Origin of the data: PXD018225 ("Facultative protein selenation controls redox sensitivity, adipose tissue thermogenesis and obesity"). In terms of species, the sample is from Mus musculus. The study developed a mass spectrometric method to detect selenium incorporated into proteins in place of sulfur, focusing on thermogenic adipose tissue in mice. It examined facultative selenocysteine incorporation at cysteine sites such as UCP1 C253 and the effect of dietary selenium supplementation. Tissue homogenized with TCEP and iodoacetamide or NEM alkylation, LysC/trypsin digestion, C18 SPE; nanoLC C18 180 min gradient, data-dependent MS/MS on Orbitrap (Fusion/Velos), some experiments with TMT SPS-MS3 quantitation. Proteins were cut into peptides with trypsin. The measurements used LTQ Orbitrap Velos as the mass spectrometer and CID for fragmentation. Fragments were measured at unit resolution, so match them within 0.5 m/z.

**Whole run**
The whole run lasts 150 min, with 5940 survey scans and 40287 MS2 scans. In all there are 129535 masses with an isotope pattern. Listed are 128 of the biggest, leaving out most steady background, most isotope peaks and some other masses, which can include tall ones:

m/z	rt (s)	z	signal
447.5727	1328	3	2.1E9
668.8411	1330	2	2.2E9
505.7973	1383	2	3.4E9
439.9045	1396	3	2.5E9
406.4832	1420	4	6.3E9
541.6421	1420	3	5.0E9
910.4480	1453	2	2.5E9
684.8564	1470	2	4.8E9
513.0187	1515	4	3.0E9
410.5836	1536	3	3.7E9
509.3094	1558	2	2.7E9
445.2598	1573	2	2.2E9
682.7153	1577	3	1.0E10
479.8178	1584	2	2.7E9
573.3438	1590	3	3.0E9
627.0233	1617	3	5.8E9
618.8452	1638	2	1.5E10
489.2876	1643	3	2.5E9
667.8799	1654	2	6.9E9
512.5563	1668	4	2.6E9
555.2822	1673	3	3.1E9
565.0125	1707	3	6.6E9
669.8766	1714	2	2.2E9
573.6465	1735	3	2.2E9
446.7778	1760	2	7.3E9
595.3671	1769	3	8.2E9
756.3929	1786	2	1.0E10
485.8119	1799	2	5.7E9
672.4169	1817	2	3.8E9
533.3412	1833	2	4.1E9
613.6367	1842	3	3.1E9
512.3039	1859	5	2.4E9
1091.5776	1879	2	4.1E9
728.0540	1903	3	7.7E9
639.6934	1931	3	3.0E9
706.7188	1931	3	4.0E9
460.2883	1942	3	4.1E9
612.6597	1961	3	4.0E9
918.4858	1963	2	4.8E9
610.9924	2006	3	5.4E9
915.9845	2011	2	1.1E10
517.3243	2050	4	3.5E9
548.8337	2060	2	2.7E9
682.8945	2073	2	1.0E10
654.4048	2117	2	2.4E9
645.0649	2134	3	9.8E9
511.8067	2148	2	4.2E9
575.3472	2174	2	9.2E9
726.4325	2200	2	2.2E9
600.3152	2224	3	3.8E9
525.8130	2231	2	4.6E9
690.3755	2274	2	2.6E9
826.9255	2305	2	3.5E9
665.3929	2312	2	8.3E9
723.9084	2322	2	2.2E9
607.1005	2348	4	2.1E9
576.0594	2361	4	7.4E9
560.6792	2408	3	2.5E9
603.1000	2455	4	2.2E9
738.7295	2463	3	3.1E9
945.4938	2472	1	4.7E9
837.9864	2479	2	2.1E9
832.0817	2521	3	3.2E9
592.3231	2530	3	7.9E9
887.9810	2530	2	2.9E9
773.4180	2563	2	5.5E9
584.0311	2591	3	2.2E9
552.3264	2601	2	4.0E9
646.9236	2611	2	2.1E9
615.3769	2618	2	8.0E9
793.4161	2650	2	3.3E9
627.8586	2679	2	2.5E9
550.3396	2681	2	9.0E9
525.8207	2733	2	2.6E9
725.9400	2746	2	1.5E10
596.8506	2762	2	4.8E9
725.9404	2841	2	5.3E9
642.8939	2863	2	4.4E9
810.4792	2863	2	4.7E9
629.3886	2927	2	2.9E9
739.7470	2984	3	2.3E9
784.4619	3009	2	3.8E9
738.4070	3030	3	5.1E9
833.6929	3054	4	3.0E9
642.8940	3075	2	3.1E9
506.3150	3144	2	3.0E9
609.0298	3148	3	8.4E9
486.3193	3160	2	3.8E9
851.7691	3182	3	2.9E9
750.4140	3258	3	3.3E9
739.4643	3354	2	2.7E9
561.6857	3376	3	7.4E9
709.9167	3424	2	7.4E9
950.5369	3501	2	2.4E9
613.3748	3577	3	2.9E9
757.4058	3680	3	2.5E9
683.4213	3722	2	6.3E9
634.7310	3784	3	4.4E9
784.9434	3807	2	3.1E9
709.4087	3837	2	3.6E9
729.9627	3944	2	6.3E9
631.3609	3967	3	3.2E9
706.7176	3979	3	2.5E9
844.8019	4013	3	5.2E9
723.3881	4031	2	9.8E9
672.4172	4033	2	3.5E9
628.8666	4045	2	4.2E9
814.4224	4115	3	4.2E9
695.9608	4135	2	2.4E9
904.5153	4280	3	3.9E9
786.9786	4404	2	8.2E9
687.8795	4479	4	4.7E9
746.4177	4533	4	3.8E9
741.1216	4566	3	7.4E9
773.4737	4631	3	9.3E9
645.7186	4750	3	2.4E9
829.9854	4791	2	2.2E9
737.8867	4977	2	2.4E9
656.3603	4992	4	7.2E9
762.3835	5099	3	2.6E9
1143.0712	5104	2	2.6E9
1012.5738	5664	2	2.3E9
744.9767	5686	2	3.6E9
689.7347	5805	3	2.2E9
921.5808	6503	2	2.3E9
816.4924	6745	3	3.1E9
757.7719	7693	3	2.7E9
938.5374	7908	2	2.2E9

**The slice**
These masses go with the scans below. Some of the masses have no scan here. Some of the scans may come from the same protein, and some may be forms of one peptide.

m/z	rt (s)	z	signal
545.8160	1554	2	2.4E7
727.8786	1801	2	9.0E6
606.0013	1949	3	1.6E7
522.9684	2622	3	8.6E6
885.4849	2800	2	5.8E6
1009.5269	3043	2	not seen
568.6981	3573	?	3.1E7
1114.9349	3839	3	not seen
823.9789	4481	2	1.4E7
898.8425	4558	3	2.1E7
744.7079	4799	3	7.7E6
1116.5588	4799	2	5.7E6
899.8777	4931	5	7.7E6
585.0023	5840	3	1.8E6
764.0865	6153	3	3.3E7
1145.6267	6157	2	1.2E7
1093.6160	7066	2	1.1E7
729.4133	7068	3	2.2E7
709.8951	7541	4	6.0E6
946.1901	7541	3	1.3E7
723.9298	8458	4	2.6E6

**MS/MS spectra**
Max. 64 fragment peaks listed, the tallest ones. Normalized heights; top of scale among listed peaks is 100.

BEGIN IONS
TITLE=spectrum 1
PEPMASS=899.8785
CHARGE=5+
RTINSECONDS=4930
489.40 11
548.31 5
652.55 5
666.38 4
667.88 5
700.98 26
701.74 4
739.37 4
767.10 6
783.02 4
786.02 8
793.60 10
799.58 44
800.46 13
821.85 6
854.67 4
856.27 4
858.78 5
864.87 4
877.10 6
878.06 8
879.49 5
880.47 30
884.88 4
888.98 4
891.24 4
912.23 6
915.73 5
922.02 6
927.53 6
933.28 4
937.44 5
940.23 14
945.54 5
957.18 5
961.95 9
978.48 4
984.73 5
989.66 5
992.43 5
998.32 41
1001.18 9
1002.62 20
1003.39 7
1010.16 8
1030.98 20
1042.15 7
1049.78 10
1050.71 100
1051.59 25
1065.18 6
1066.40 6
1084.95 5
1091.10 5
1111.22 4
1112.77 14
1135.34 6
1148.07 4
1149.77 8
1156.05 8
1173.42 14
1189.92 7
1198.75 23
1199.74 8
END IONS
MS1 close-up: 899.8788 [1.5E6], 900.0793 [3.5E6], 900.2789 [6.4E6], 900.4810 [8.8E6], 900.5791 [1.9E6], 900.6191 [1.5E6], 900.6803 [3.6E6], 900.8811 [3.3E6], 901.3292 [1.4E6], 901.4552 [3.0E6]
Proposed peptide: (tmt)-LPEK(tmt)EPAC(nem)TYGNNVPLS(ph)PVDGSNK(tmt)NPAASYLK(tmt)
Confidence: 90%
Protein: Cordon-bleu protein-like 1 (Cobll1, Q3UMF0)
Labelled peaks: [(489.40, "y2"), (652.55, "y3"), (739.37, "y4"), (978.48, "y7"), (1198.75, "y18++"), (799.58, "y18+++"), (1001.18, "b13++"), (1050.71, "b14++"), (1156.05, "b16++"), (1149.77, "y18-H3PO4++"), (793.60, "y5-NH3 or y18-H2O+++"), (880.47, "parent-H3PO4^5")]

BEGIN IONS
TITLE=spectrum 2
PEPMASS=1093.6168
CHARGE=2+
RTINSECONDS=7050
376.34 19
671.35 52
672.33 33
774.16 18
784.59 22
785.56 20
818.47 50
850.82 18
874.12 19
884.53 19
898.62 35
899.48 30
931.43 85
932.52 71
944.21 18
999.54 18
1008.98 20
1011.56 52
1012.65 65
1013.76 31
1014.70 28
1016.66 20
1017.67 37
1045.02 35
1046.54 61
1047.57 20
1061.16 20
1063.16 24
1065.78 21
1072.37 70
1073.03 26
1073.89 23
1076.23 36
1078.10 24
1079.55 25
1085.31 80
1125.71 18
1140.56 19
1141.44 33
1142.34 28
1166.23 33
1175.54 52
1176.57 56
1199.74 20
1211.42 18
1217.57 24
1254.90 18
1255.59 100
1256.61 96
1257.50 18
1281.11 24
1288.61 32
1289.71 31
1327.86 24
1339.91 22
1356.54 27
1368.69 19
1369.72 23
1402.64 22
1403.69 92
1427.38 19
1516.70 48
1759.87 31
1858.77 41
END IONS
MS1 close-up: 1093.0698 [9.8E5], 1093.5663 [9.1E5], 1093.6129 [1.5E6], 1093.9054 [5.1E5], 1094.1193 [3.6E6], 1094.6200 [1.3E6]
Proposed peptide: (tmt)-VVNEINIEDLC(nem)LTK(tmt)
Confidence: 99%
Protein: CDGSH iron-sulfur domain-containing protein 2 (Cisd2, Q9CQB5)
Labelled peaks: [(376.34, "y1"), (818.47, "y4"), (931.43, "y5"), (1046.54, "y6"), (1175.54, "y7"), (1288.61, "y8"), (1402.64, "y9"), (671.35, "b4"), (784.59, "b5"), (898.62, "b6"), (1011.56, "b7"), (1140.56, "b8"), (1255.59, "b9"), (1368.69, "b10"), (1047.57, "y6 isotope"), (1256.61, "b9 isotope"), (1289.71, "y8 isotope")]

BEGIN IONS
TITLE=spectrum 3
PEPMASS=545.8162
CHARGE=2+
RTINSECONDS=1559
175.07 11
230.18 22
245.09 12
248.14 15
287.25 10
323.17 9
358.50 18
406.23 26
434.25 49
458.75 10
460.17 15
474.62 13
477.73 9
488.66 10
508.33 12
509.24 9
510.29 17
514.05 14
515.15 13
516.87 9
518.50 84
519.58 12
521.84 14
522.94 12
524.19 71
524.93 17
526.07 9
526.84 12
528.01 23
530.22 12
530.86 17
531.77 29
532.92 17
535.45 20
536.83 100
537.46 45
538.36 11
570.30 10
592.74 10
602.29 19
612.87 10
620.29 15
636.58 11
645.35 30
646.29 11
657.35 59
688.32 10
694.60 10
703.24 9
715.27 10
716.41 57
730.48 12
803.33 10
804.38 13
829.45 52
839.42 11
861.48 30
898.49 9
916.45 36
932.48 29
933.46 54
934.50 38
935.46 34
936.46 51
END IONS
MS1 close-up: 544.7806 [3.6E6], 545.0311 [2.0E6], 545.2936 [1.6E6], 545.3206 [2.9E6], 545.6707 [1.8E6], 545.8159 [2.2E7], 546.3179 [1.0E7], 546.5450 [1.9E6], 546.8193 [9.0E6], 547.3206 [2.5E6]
Proposed peptide: (tmt)-GFPNALSR
Confidence: 99%
Protein: Gamma-tubulin complex component 3 (Tubgcp3, P58854)
Labelled peaks: [(175.07, "y1"), (657.35, "y6"), (804.38, "y7"), (287.25, "b1"), (434.25, "b2"), (645.35, "b4"), (716.41, "b5"), (829.45, "b6"), (916.45, "b7"), (245.09, "y2-NH3"), (898.49, "b7-H2O"), (406.23, "a2"), (536.83, "parent-H2O++"), (646.29, "b4 isotope")]

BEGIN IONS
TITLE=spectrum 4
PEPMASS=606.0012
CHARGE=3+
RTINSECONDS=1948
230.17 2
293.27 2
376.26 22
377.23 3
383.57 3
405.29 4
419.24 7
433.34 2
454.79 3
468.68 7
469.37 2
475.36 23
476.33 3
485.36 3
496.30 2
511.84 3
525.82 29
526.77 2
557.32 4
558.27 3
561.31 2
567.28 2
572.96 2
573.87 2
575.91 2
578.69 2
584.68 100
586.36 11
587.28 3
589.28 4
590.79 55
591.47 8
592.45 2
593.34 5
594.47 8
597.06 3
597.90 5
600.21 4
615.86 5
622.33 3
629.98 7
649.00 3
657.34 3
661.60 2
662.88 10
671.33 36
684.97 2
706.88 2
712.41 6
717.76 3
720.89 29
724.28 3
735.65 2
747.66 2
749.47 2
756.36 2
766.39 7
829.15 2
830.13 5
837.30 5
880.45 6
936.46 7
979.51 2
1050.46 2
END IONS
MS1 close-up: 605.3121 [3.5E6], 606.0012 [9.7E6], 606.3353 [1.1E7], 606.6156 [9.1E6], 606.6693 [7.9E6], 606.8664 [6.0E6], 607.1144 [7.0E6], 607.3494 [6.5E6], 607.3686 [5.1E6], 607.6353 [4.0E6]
Proposed peptide: (tmt)-EHC(nem)IVNYQVK(tmt)
Confidence: 99%
Protein: Carboxymethylenebutenolidase homolog (Cmbl, Q8R1G2)
Labelled peaks: [(376.26, "y1"), (475.36, "y2"), (766.39, "y4"), (880.45, "y5"), (979.51, "y6"), (496.30, "b2"), (724.28, "b3"), (837.30, "b4"), (936.46, "b5"), (468.68, "b5++"), (1050.46, "b6"), (525.82, "b6++"), (671.33, "b8++"), (720.89, "b9++"), (586.36, "y3-NH3"), (377.23, "y1 isotope"), (476.33, "y2 isotope"), (587.28, "y3-NH3 isotope")]

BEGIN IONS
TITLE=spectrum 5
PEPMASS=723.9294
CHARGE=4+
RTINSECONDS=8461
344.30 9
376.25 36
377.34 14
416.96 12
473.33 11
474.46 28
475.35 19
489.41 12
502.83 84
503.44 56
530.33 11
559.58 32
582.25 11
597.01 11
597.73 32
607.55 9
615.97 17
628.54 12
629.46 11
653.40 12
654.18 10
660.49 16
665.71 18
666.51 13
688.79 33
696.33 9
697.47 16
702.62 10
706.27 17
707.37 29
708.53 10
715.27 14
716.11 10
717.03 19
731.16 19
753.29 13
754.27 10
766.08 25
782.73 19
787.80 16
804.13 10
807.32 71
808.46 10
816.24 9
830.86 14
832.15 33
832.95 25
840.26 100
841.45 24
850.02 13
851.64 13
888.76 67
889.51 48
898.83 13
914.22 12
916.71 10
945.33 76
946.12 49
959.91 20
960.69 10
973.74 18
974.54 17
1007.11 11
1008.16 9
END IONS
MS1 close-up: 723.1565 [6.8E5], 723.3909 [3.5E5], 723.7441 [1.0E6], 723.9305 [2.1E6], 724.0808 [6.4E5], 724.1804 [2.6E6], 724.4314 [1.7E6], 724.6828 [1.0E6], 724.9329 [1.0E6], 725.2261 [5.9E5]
Proposed peptide: (tmt)-FVGGSGQISEQIMVLLGDK(tmt)VK(tmt)
Confidence: 99%
Protein: Amine oxidase [flavin-containing] A (Maoa, Q64133)
Labelled peaks: [(376.25, "y1"), (502.83, "y5++"), (559.58, "y6++"), (851.64, "y11++"), (959.91, "y13++"), (660.49, "b11++"), (717.03, "b12++"), (782.73, "b13++"), (832.15, "b14++"), (888.76, "b15++"), (945.33, "b16++"), (973.74, "b17++"), (787.80, "y10++ or y18+++")]

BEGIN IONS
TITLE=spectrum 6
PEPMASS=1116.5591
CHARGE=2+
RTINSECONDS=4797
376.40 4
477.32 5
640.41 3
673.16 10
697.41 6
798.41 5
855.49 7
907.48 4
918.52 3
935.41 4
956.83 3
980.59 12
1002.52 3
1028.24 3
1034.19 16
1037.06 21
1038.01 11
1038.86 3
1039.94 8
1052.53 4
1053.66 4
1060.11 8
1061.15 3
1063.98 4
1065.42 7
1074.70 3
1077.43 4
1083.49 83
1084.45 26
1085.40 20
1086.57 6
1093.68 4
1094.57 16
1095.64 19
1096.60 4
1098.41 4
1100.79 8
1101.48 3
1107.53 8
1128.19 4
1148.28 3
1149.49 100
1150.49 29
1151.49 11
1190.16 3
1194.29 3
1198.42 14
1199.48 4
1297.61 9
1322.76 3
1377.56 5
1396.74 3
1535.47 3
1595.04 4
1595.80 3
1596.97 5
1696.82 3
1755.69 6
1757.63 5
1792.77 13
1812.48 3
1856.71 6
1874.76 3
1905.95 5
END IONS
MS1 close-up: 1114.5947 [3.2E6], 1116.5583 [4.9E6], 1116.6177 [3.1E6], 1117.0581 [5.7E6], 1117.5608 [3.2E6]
Proposed peptide: (ac)-AGRLPAC(nem)VVDC(nem)GTGYTK(tmt)
Confidence: 99%
Protein: Actin-related protein 3 (Actr3, Q99JY9)
Labelled peaks: [(376.40, "y1"), (477.32, "y2"), (640.41, "y3"), (697.41, "y4"), (798.41, "y5"), (855.49, "y6"), (1083.49, "y7"), (1198.42, "y8"), (1297.61, "y9"), (1396.74, "y10"), (1792.77, "y13"), (1905.95, "y14"), (1060.11, "y16++"), (935.41, "b8"), (1034.19, "b9"), (1149.49, "b10"), (1377.56, "b11"), (1535.47, "b13"), (1755.69, "b15"), (1856.71, "b16"), (1065.42, "y7-H2O"), (918.52, "b8-NH3"), (907.48, "a8"), (1107.53, "parent-H2O++"), (1084.45, "y7 isotope"), (1150.49, "b10 isotope"), (1199.48, "y8 isotope")]

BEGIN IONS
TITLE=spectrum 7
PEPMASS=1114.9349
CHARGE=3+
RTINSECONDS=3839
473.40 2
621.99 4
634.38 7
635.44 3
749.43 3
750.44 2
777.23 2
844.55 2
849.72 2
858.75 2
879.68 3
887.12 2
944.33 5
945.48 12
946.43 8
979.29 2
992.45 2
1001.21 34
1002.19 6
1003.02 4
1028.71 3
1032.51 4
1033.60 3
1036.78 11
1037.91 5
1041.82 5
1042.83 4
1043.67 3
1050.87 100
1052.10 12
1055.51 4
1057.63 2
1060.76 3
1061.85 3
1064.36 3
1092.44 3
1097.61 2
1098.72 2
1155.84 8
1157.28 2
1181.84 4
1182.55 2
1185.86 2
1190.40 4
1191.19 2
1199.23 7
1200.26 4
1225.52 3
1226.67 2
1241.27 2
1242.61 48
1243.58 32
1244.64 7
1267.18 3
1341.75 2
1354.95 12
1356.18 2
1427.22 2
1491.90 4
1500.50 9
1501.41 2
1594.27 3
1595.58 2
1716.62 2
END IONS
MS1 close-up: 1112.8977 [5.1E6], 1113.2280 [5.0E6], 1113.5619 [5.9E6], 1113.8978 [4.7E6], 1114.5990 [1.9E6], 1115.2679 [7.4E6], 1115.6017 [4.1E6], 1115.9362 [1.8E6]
Proposed peptide: (tmt)-LPEK(tmt)EPAC(nem)TYGNNVPLSPVDGSNK(tmt) at M+1
Confidence: 95%
Protein: Cordon-bleu protein-like 1 (Cobll1, Q3UMF0)
Labelled peaks: [(634.38, "y4"), (749.43, "y5"), (945.48, "y7"), (1032.51, "y8"), (1242.61, "y10"), (621.99, "y10++"), (1341.75, "y11"), (1500.50, "y23++"), (1055.51, "b5"), (1001.21, "b13++"), (1050.87, "b14++"), (1155.84, "b16++"), (1199.23, "b17++"), (1354.95, "b20++"), (635.44, "y4 isotope"), (750.44, "y5 isotope"), (946.43, "y7 isotope"), (1033.60, "y8 isotope"), (1243.58, "y10 isotope")]

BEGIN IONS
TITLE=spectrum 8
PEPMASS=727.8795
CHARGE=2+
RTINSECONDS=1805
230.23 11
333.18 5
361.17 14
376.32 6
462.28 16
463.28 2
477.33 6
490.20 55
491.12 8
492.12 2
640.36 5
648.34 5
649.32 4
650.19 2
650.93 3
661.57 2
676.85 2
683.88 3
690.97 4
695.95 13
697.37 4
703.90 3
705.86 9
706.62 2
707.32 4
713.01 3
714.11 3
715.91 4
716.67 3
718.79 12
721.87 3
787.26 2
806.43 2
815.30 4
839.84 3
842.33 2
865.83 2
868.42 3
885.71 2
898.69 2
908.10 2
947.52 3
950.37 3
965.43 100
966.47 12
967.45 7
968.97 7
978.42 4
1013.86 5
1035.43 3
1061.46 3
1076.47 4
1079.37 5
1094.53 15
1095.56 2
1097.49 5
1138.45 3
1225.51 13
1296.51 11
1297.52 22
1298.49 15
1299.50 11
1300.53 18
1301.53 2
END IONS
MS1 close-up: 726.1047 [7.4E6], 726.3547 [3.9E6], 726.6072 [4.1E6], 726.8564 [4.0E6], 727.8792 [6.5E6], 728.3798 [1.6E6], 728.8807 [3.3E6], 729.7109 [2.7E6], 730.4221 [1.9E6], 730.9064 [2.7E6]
Proposed peptide: (tmt)-MEPC(nem)YTK(tmt)
Confidence: 99%
Protein: Protein Niban 1 (Niban1, Q3UW53)
Labelled peaks: [(376.32, "y1"), (477.33, "y2"), (640.36, "y3"), (868.42, "y4"), (965.43, "y5"), (1094.53, "y6"), (361.17, "b1"), (490.20, "b2"), (815.30, "b4"), (978.42, "b5"), (1079.37, "b6"), (947.52, "y5-H2O"), (1076.47, "y6-H2O"), (1061.46, "b6-H2O"), (333.18, "a1"), (462.28, "a2"), (950.37, "a5"), (718.79, "parent-H2O++"), (491.12, "b2 isotope"), (966.47, "y5 isotope"), (1095.56, "y6 isotope")]

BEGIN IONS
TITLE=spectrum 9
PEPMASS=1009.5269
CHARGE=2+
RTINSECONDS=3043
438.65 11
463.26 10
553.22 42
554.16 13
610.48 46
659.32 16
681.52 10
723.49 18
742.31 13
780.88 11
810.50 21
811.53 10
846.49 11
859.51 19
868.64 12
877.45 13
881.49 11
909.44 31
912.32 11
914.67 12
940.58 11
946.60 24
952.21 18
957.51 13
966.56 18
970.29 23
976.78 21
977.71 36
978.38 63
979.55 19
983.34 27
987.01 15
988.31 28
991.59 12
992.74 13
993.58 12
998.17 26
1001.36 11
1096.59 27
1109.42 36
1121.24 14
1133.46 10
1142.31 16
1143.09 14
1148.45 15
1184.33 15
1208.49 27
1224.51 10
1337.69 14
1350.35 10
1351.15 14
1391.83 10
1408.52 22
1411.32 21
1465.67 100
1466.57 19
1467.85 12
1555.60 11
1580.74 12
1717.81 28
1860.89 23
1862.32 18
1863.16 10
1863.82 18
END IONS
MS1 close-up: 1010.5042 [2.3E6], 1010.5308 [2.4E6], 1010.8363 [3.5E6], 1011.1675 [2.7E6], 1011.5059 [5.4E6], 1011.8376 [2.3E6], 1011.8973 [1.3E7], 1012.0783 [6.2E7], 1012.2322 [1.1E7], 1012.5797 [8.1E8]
Proposed peptide: (tmt)-AHDGAEVC(nem)SAIFSK(tmt)
Confidence: 99%
Protein: Cleavage stimulation factor subunit 1 (Cstf1, Q99LC2)
Labelled peaks: [(463.26, "y2"), (723.49, "y4"), (881.49, "y6"), (1109.42, "y7"), (1208.49, "y8"), (1337.69, "y9"), (1465.67, "y11"), (1580.74, "y12"), (1717.81, "y13"), (859.51, "y13++"), (553.22, "b3"), (681.52, "b5"), (810.50, "b6"), (909.44, "b7"), (1224.51, "b9"), (1555.60, "b12"), (610.48, "y3 or b4"), (1408.52, "b11 or y10"), (554.16, "b3 isotope"), (811.53, "b6 isotope"), (1466.57, "y11 isotope")]

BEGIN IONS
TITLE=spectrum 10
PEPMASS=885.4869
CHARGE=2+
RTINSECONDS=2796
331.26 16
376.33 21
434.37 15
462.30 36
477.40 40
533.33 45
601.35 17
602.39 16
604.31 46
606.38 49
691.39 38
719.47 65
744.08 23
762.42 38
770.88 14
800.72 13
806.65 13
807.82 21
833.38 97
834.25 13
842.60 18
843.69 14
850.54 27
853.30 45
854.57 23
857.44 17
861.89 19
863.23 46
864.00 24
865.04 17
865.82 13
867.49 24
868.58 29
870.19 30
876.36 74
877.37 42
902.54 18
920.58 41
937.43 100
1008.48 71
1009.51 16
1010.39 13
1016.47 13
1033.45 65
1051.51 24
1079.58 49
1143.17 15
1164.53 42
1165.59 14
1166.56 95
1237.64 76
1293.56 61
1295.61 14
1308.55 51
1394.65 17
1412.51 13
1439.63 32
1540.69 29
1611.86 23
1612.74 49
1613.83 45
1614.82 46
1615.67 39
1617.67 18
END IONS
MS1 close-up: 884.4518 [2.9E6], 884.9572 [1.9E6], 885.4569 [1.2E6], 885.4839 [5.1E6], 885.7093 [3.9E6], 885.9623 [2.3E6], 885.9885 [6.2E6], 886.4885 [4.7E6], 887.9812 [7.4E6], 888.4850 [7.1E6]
Proposed peptide: (tmt)-TMAASAASMIETK(tmt)
Confidence: 99%
Protein: Ankyrin repeat and SAM domain-containing protein 1A (Anks1a, P59672)
Labelled peaks: [(376.33, "y1"), (477.40, "y2"), (606.38, "y3"), (719.47, "y4"), (850.54, "y5"), (937.43, "y6"), (1008.48, "y7"), (1079.58, "y8"), (1166.56, "y9"), (1237.64, "y10"), (1308.55, "y11"), (1439.63, "y12"), (331.26, "b1"), (462.30, "b2"), (533.33, "b3"), (604.31, "b4"), (691.39, "b5"), (762.42, "b6"), (833.38, "b7"), (920.58, "b8"), (1051.51, "b9"), (1164.53, "b10"), (1293.56, "b11"), (1394.65, "b12"), (1033.45, "b9-H2O"), (434.37, "a2"), (876.36, "parent-H2O++"), (834.25, "b7 isotope"), (1009.51, "y7 isotope"), (1165.59, "b10 isotope")]

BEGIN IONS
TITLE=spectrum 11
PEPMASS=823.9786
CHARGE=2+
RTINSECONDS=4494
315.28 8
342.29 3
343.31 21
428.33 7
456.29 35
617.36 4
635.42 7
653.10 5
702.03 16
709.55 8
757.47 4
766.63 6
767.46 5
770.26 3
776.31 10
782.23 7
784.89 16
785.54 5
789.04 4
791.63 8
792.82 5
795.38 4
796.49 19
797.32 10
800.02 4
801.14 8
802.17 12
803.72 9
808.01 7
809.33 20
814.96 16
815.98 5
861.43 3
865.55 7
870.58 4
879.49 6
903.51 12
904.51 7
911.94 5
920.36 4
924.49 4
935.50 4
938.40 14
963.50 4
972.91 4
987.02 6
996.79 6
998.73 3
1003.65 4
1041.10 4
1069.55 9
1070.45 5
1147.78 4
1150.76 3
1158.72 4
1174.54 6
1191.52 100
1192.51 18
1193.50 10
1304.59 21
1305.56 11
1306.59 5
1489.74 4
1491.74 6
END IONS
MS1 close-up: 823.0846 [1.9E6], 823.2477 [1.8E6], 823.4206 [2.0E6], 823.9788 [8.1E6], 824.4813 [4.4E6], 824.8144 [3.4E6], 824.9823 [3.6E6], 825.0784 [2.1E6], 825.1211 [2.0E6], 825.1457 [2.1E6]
Proposed peptide: (tmt)-LLPGVGVFGTGSSAR
Confidence: 99%
Protein: Glucose-fructose oxidoreductase domain-containing protein 2 (Gfod2, Q9CYH5)
Labelled peaks: [(782.23, "y8"), (938.40, "y10"), (1191.52, "y13"), (1304.59, "y14"), (343.31, "b1"), (456.29, "b2"), (709.55, "b5"), (865.55, "b7"), (1069.55, "b9"), (920.36, "y10-H2O"), (1174.54, "y13-NH3"), (315.28, "a1"), (428.33, "a2"), (814.96, "parent-H2O++"), (1070.45, "b9 isotope"), (1192.51, "y13 isotope"), (1305.56, "y14 isotope")]

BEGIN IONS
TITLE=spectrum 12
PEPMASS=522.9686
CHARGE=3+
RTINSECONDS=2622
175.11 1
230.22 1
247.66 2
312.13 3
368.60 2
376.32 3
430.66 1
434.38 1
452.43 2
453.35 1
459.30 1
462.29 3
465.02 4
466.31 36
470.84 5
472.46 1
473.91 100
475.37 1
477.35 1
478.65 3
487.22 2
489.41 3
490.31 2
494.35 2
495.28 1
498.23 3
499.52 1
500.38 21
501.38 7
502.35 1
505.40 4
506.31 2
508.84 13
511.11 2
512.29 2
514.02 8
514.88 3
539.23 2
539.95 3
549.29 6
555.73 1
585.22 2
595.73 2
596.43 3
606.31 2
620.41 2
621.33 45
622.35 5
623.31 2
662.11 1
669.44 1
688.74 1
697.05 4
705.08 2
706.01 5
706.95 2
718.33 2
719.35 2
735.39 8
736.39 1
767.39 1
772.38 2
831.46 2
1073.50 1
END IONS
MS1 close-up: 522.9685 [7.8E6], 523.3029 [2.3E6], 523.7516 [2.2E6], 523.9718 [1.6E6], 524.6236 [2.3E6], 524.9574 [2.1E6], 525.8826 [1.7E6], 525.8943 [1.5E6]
Proposed peptide: (tmt)-LYDPLLEYRR
Confidence: 99%
Protein: Phosphatidylinositol-3,5-bisphosphate 3-phosphatase MTMR2 (Mtmr2, Q9Z2D1)
Labelled peaks: [(312.13, "y4++"), (368.60, "y5++"), (473.91, "y7++"), (621.33, "b3"), (831.46, "b5"), (697.05, "b9++"), (719.35, "y5-NH3"), (622.35, "b3 isotope")]

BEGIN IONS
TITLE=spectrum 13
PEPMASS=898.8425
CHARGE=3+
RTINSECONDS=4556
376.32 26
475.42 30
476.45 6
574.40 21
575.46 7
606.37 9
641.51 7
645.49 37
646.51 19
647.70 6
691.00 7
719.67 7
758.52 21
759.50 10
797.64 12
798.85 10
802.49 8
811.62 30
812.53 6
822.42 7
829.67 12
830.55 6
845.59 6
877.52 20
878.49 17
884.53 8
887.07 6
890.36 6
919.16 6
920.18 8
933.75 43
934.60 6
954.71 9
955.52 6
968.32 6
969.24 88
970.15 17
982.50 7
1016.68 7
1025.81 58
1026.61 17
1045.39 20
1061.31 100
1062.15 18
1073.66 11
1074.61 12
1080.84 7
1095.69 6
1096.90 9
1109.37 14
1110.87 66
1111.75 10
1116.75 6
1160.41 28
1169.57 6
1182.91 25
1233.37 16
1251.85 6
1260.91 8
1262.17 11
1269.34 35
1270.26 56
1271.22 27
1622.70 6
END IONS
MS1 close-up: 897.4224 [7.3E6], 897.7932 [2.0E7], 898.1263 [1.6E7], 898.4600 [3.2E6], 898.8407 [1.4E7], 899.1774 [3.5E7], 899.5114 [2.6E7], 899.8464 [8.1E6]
Proposed peptide: (tmt)-TFGAPRPYSSSGPSPFALAVVK(tmt)
Confidence: 99%
Protein: Cordon-bleu protein-like 1 (Cobll1, Q3UMF0)
Labelled peaks: [(376.32, "y1"), (475.42, "y2"), (574.40, "y3"), (645.49, "y4"), (758.52, "y5"), (829.67, "y6"), (1073.66, "y8"), (1045.39, "y18++"), (1080.84, "y19++"), (1109.37, "y20++"), (1182.91, "y21++"), (606.37, "b4"), (691.00, "b11++"), (719.67, "b12++"), (933.75, "b16++"), (969.24, "b17++"), (1025.81, "b18++"), (1061.31, "b19++"), (1110.87, "b20++"), (1160.41, "b21++"), (802.49, "b14-H2O++"), (1016.68, "b18-H2O++"), (811.62, "b14++ or y6-H2O"), (476.45, "y2 isotope"), (575.46, "y3 isotope"), (646.51, "y4 isotope"), (759.50, "y5 isotope"), (830.55, "y6 isotope")]

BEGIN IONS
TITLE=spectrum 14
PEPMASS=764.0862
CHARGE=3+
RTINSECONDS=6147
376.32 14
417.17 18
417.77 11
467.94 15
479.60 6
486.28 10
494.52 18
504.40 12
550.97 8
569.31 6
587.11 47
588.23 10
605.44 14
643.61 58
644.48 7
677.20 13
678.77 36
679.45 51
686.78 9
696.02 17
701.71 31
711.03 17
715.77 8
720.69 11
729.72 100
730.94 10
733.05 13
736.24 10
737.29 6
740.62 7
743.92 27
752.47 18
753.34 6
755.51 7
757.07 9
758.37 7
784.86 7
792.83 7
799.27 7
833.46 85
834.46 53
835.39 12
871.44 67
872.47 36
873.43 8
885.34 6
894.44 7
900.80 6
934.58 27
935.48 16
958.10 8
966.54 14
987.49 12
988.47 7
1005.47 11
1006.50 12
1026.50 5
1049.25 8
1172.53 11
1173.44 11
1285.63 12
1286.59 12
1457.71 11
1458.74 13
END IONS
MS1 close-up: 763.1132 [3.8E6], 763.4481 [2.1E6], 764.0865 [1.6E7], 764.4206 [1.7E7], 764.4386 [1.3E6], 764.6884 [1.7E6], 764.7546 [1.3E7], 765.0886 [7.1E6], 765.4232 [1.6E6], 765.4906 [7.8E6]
Proposed peptide: (tmt)-C(nem)NSVLPGFIATPMTQK(tmt)
Confidence: 99%
Protein: (3R)-3-hydroxyacyl-CoA dehydrogenase (Hsd17b8, P50171)
Labelled peaks: [(376.32, "y1"), (504.40, "y2"), (605.44, "y3"), (833.46, "y5"), (934.58, "y6"), (467.94, "y6++"), (1005.47, "y7"), (758.37, "b4"), (871.44, "b5"), (1172.53, "b8"), (587.11, "b8++"), (1285.63, "b9"), (643.61, "b9++"), (678.77, "b10++"), (1457.71, "b11"), (729.72, "b11++"), (958.10, "b15++"), (486.28, "y2-H2O"), (987.49, "y7-H2O"), (550.97, "y8-H2O++"), (834.46, "y5 isotope"), (872.47, "b5 isotope"), (935.48, "y6 isotope"), (988.47, "y7-H2O isotope"), (1458.74, "b11 isotope")]

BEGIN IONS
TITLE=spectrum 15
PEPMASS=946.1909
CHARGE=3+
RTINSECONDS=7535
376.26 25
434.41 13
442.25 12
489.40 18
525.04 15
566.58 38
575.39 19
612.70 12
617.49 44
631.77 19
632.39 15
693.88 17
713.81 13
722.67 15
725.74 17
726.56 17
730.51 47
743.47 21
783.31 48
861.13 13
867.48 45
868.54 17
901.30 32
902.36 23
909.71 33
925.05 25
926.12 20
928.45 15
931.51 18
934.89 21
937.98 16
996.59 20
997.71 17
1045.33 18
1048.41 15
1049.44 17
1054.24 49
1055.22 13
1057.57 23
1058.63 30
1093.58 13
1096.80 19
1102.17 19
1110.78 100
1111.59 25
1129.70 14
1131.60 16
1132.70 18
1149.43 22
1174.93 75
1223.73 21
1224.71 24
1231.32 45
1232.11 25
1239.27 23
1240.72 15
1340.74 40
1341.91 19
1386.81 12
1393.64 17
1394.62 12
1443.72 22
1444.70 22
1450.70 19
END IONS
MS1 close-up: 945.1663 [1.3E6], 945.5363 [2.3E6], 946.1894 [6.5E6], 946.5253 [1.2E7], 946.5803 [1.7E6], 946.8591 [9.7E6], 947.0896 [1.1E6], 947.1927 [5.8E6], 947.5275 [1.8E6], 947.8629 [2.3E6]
Proposed peptide: (tmt)-IQNSASAFTMLGYLNEHLQLK(tmt)
Confidence: 99%
Protein: Superkiller complex protein 3 (Skic3, F8VPK0)
Labelled peaks: [(376.26, "y1"), (489.40, "y2"), (617.49, "y3"), (730.51, "y4"), (867.48, "y5"), (434.41, "y5++"), (996.59, "y6"), (1223.73, "y8"), (1386.81, "y9"), (693.88, "y9++"), (1443.72, "y10"), (743.47, "b5"), (901.30, "b7"), (1048.41, "b8"), (1149.43, "b9"), (1393.64, "b11"), (1450.70, "b12"), (725.74, "b12++"), (1054.24, "b17++"), (1174.93, "b19++"), (1231.32, "b20++"), (1093.58, "y7-NH3"), (1131.60, "b9-H2O"), (631.77, "b10-H2O++"), (722.67, "y10++ or y17+++"), (1110.78, "y7 or b18++"), (868.54, "y5 isotope"), (902.36, "b7 isotope"), (1394.62, "b11 isotope"), (1444.70, "y10 isotope")]

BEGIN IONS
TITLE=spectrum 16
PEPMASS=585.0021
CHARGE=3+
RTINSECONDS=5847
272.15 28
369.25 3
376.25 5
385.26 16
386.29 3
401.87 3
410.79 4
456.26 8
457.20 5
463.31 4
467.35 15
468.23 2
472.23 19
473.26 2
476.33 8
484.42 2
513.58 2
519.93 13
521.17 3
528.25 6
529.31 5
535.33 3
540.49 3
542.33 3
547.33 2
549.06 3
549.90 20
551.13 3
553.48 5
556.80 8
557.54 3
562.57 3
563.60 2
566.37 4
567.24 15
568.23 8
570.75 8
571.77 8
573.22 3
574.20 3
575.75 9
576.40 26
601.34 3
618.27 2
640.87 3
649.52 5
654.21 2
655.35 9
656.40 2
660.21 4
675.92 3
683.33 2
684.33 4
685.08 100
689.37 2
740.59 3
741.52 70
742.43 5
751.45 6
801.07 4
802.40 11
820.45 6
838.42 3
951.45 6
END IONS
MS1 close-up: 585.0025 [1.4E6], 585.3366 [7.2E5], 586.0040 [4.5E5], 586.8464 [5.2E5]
Proposed peptide: (tmt)-VTSYASLFAQALPR
Confidence: 99%
Protein: Gamma-tubulin complex component 3 (Tubgcp3, P58854)
Labelled peaks: [(272.15, "y2"), (385.26, "y3"), (456.26, "y4"), (655.35, "y6"), (802.40, "y7"), (751.45, "b5"), (838.42, "b6"), (951.45, "b7"), (549.90, "b8++"), (685.08, "b11++"), (741.52, "b12++"), (567.24, "y5-NH3"), (820.45, "b6-H2O"), (467.35, "b7-H2O++"), (576.40, "b9-H2O++"), (386.29, "y3 isotope"), (656.40, "y6 isotope")]

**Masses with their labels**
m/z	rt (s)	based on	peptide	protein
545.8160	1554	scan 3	(tmt)-GFPNALSR	Tubgcp3
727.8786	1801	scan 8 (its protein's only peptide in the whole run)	(tmt)-MEPC(nem)YTK(tmt)	Niban1 (rests on one peptide)
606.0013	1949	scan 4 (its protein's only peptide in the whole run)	(tmt)-EHC(nem)IVNYQVK(tmt)	Cmbl (rests on one peptide)
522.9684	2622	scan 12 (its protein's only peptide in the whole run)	(tmt)-LYDPLLEYRR	Mtmr2 (rests on one peptide)
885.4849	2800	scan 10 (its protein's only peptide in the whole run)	(tmt)-TMAASAASMIETK(tmt)	Anks1a (rests on one peptide)
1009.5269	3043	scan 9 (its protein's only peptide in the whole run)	(tmt)-AHDGAEVC(nem)SAIFSK(tmt)	Cstf1 (rests on one peptide)
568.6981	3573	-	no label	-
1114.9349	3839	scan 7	(tmt)-LPEK(tmt)EPAC(nem)TYGNNVPLSPVDGSNK(tmt) at M+1	Cobll1
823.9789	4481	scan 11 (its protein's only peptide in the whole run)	(tmt)-LLPGVGVFGTGSSAR	Gfod2 (rests on one peptide)
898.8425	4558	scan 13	(tmt)-TFGAPRPYSSSGPSPFALAVVK(tmt)	Cobll1
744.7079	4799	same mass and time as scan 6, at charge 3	(ac)-AGRLPAC(nem)VVDC(nem)GTGYTK(tmt)	Actr3
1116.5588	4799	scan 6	(ac)-AGRLPAC(nem)VVDC(nem)GTGYTK(tmt)	Actr3
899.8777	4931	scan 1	(tmt)-LPEK(tmt)EPAC(nem)TYGNNVPLS(ph)PVDGSNK(tmt)NPAASYLK(tmt)	Cobll1
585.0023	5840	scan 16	(tmt)-VTSYASLFAQALPR	Tubgcp3
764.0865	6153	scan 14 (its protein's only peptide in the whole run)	(tmt)-C(nem)NSVLPGFIATPMTQK(tmt)	Hsd17b8 (rests on one peptide)
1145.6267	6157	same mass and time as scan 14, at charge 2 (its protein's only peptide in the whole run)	(tmt)-C(nem)NSVLPGFIATPMTQK(tmt)	Hsd17b8 (rests on one peptide)
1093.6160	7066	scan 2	(tmt)-VVNEINIEDLC(nem)LTK(tmt)	Cisd2
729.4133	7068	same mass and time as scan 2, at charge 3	(tmt)-VVNEINIEDLC(nem)LTK(tmt)	Cisd2
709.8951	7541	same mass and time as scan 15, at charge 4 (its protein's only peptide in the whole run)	(tmt)-IQNSASAFTMLGYLNEHLQLK(tmt)	Skic3 (rests on one peptide)
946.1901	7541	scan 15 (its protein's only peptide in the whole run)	(tmt)-IQNSASAFTMLGYLNEHLQLK(tmt)	Skic3 (rests on one peptide)
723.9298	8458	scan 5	(tmt)-FVGGSGQISEQIMVLLGDK(tmt)VK(tmt)	Maoa

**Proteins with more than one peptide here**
- Scans 1, 7 and 13: 3 peptides of Cordon-bleu protein-like 1 (Cobll1, Q3UMF0). These scans cover residues 754-785 and 1118-1139 of its 1273 residues.
- Scans 3 and 16: 2 peptides of Gamma-tubulin complex component 3 (Tubgcp3, P58854). These scans cover residues 111-124 and 219-226 of its 905 residues.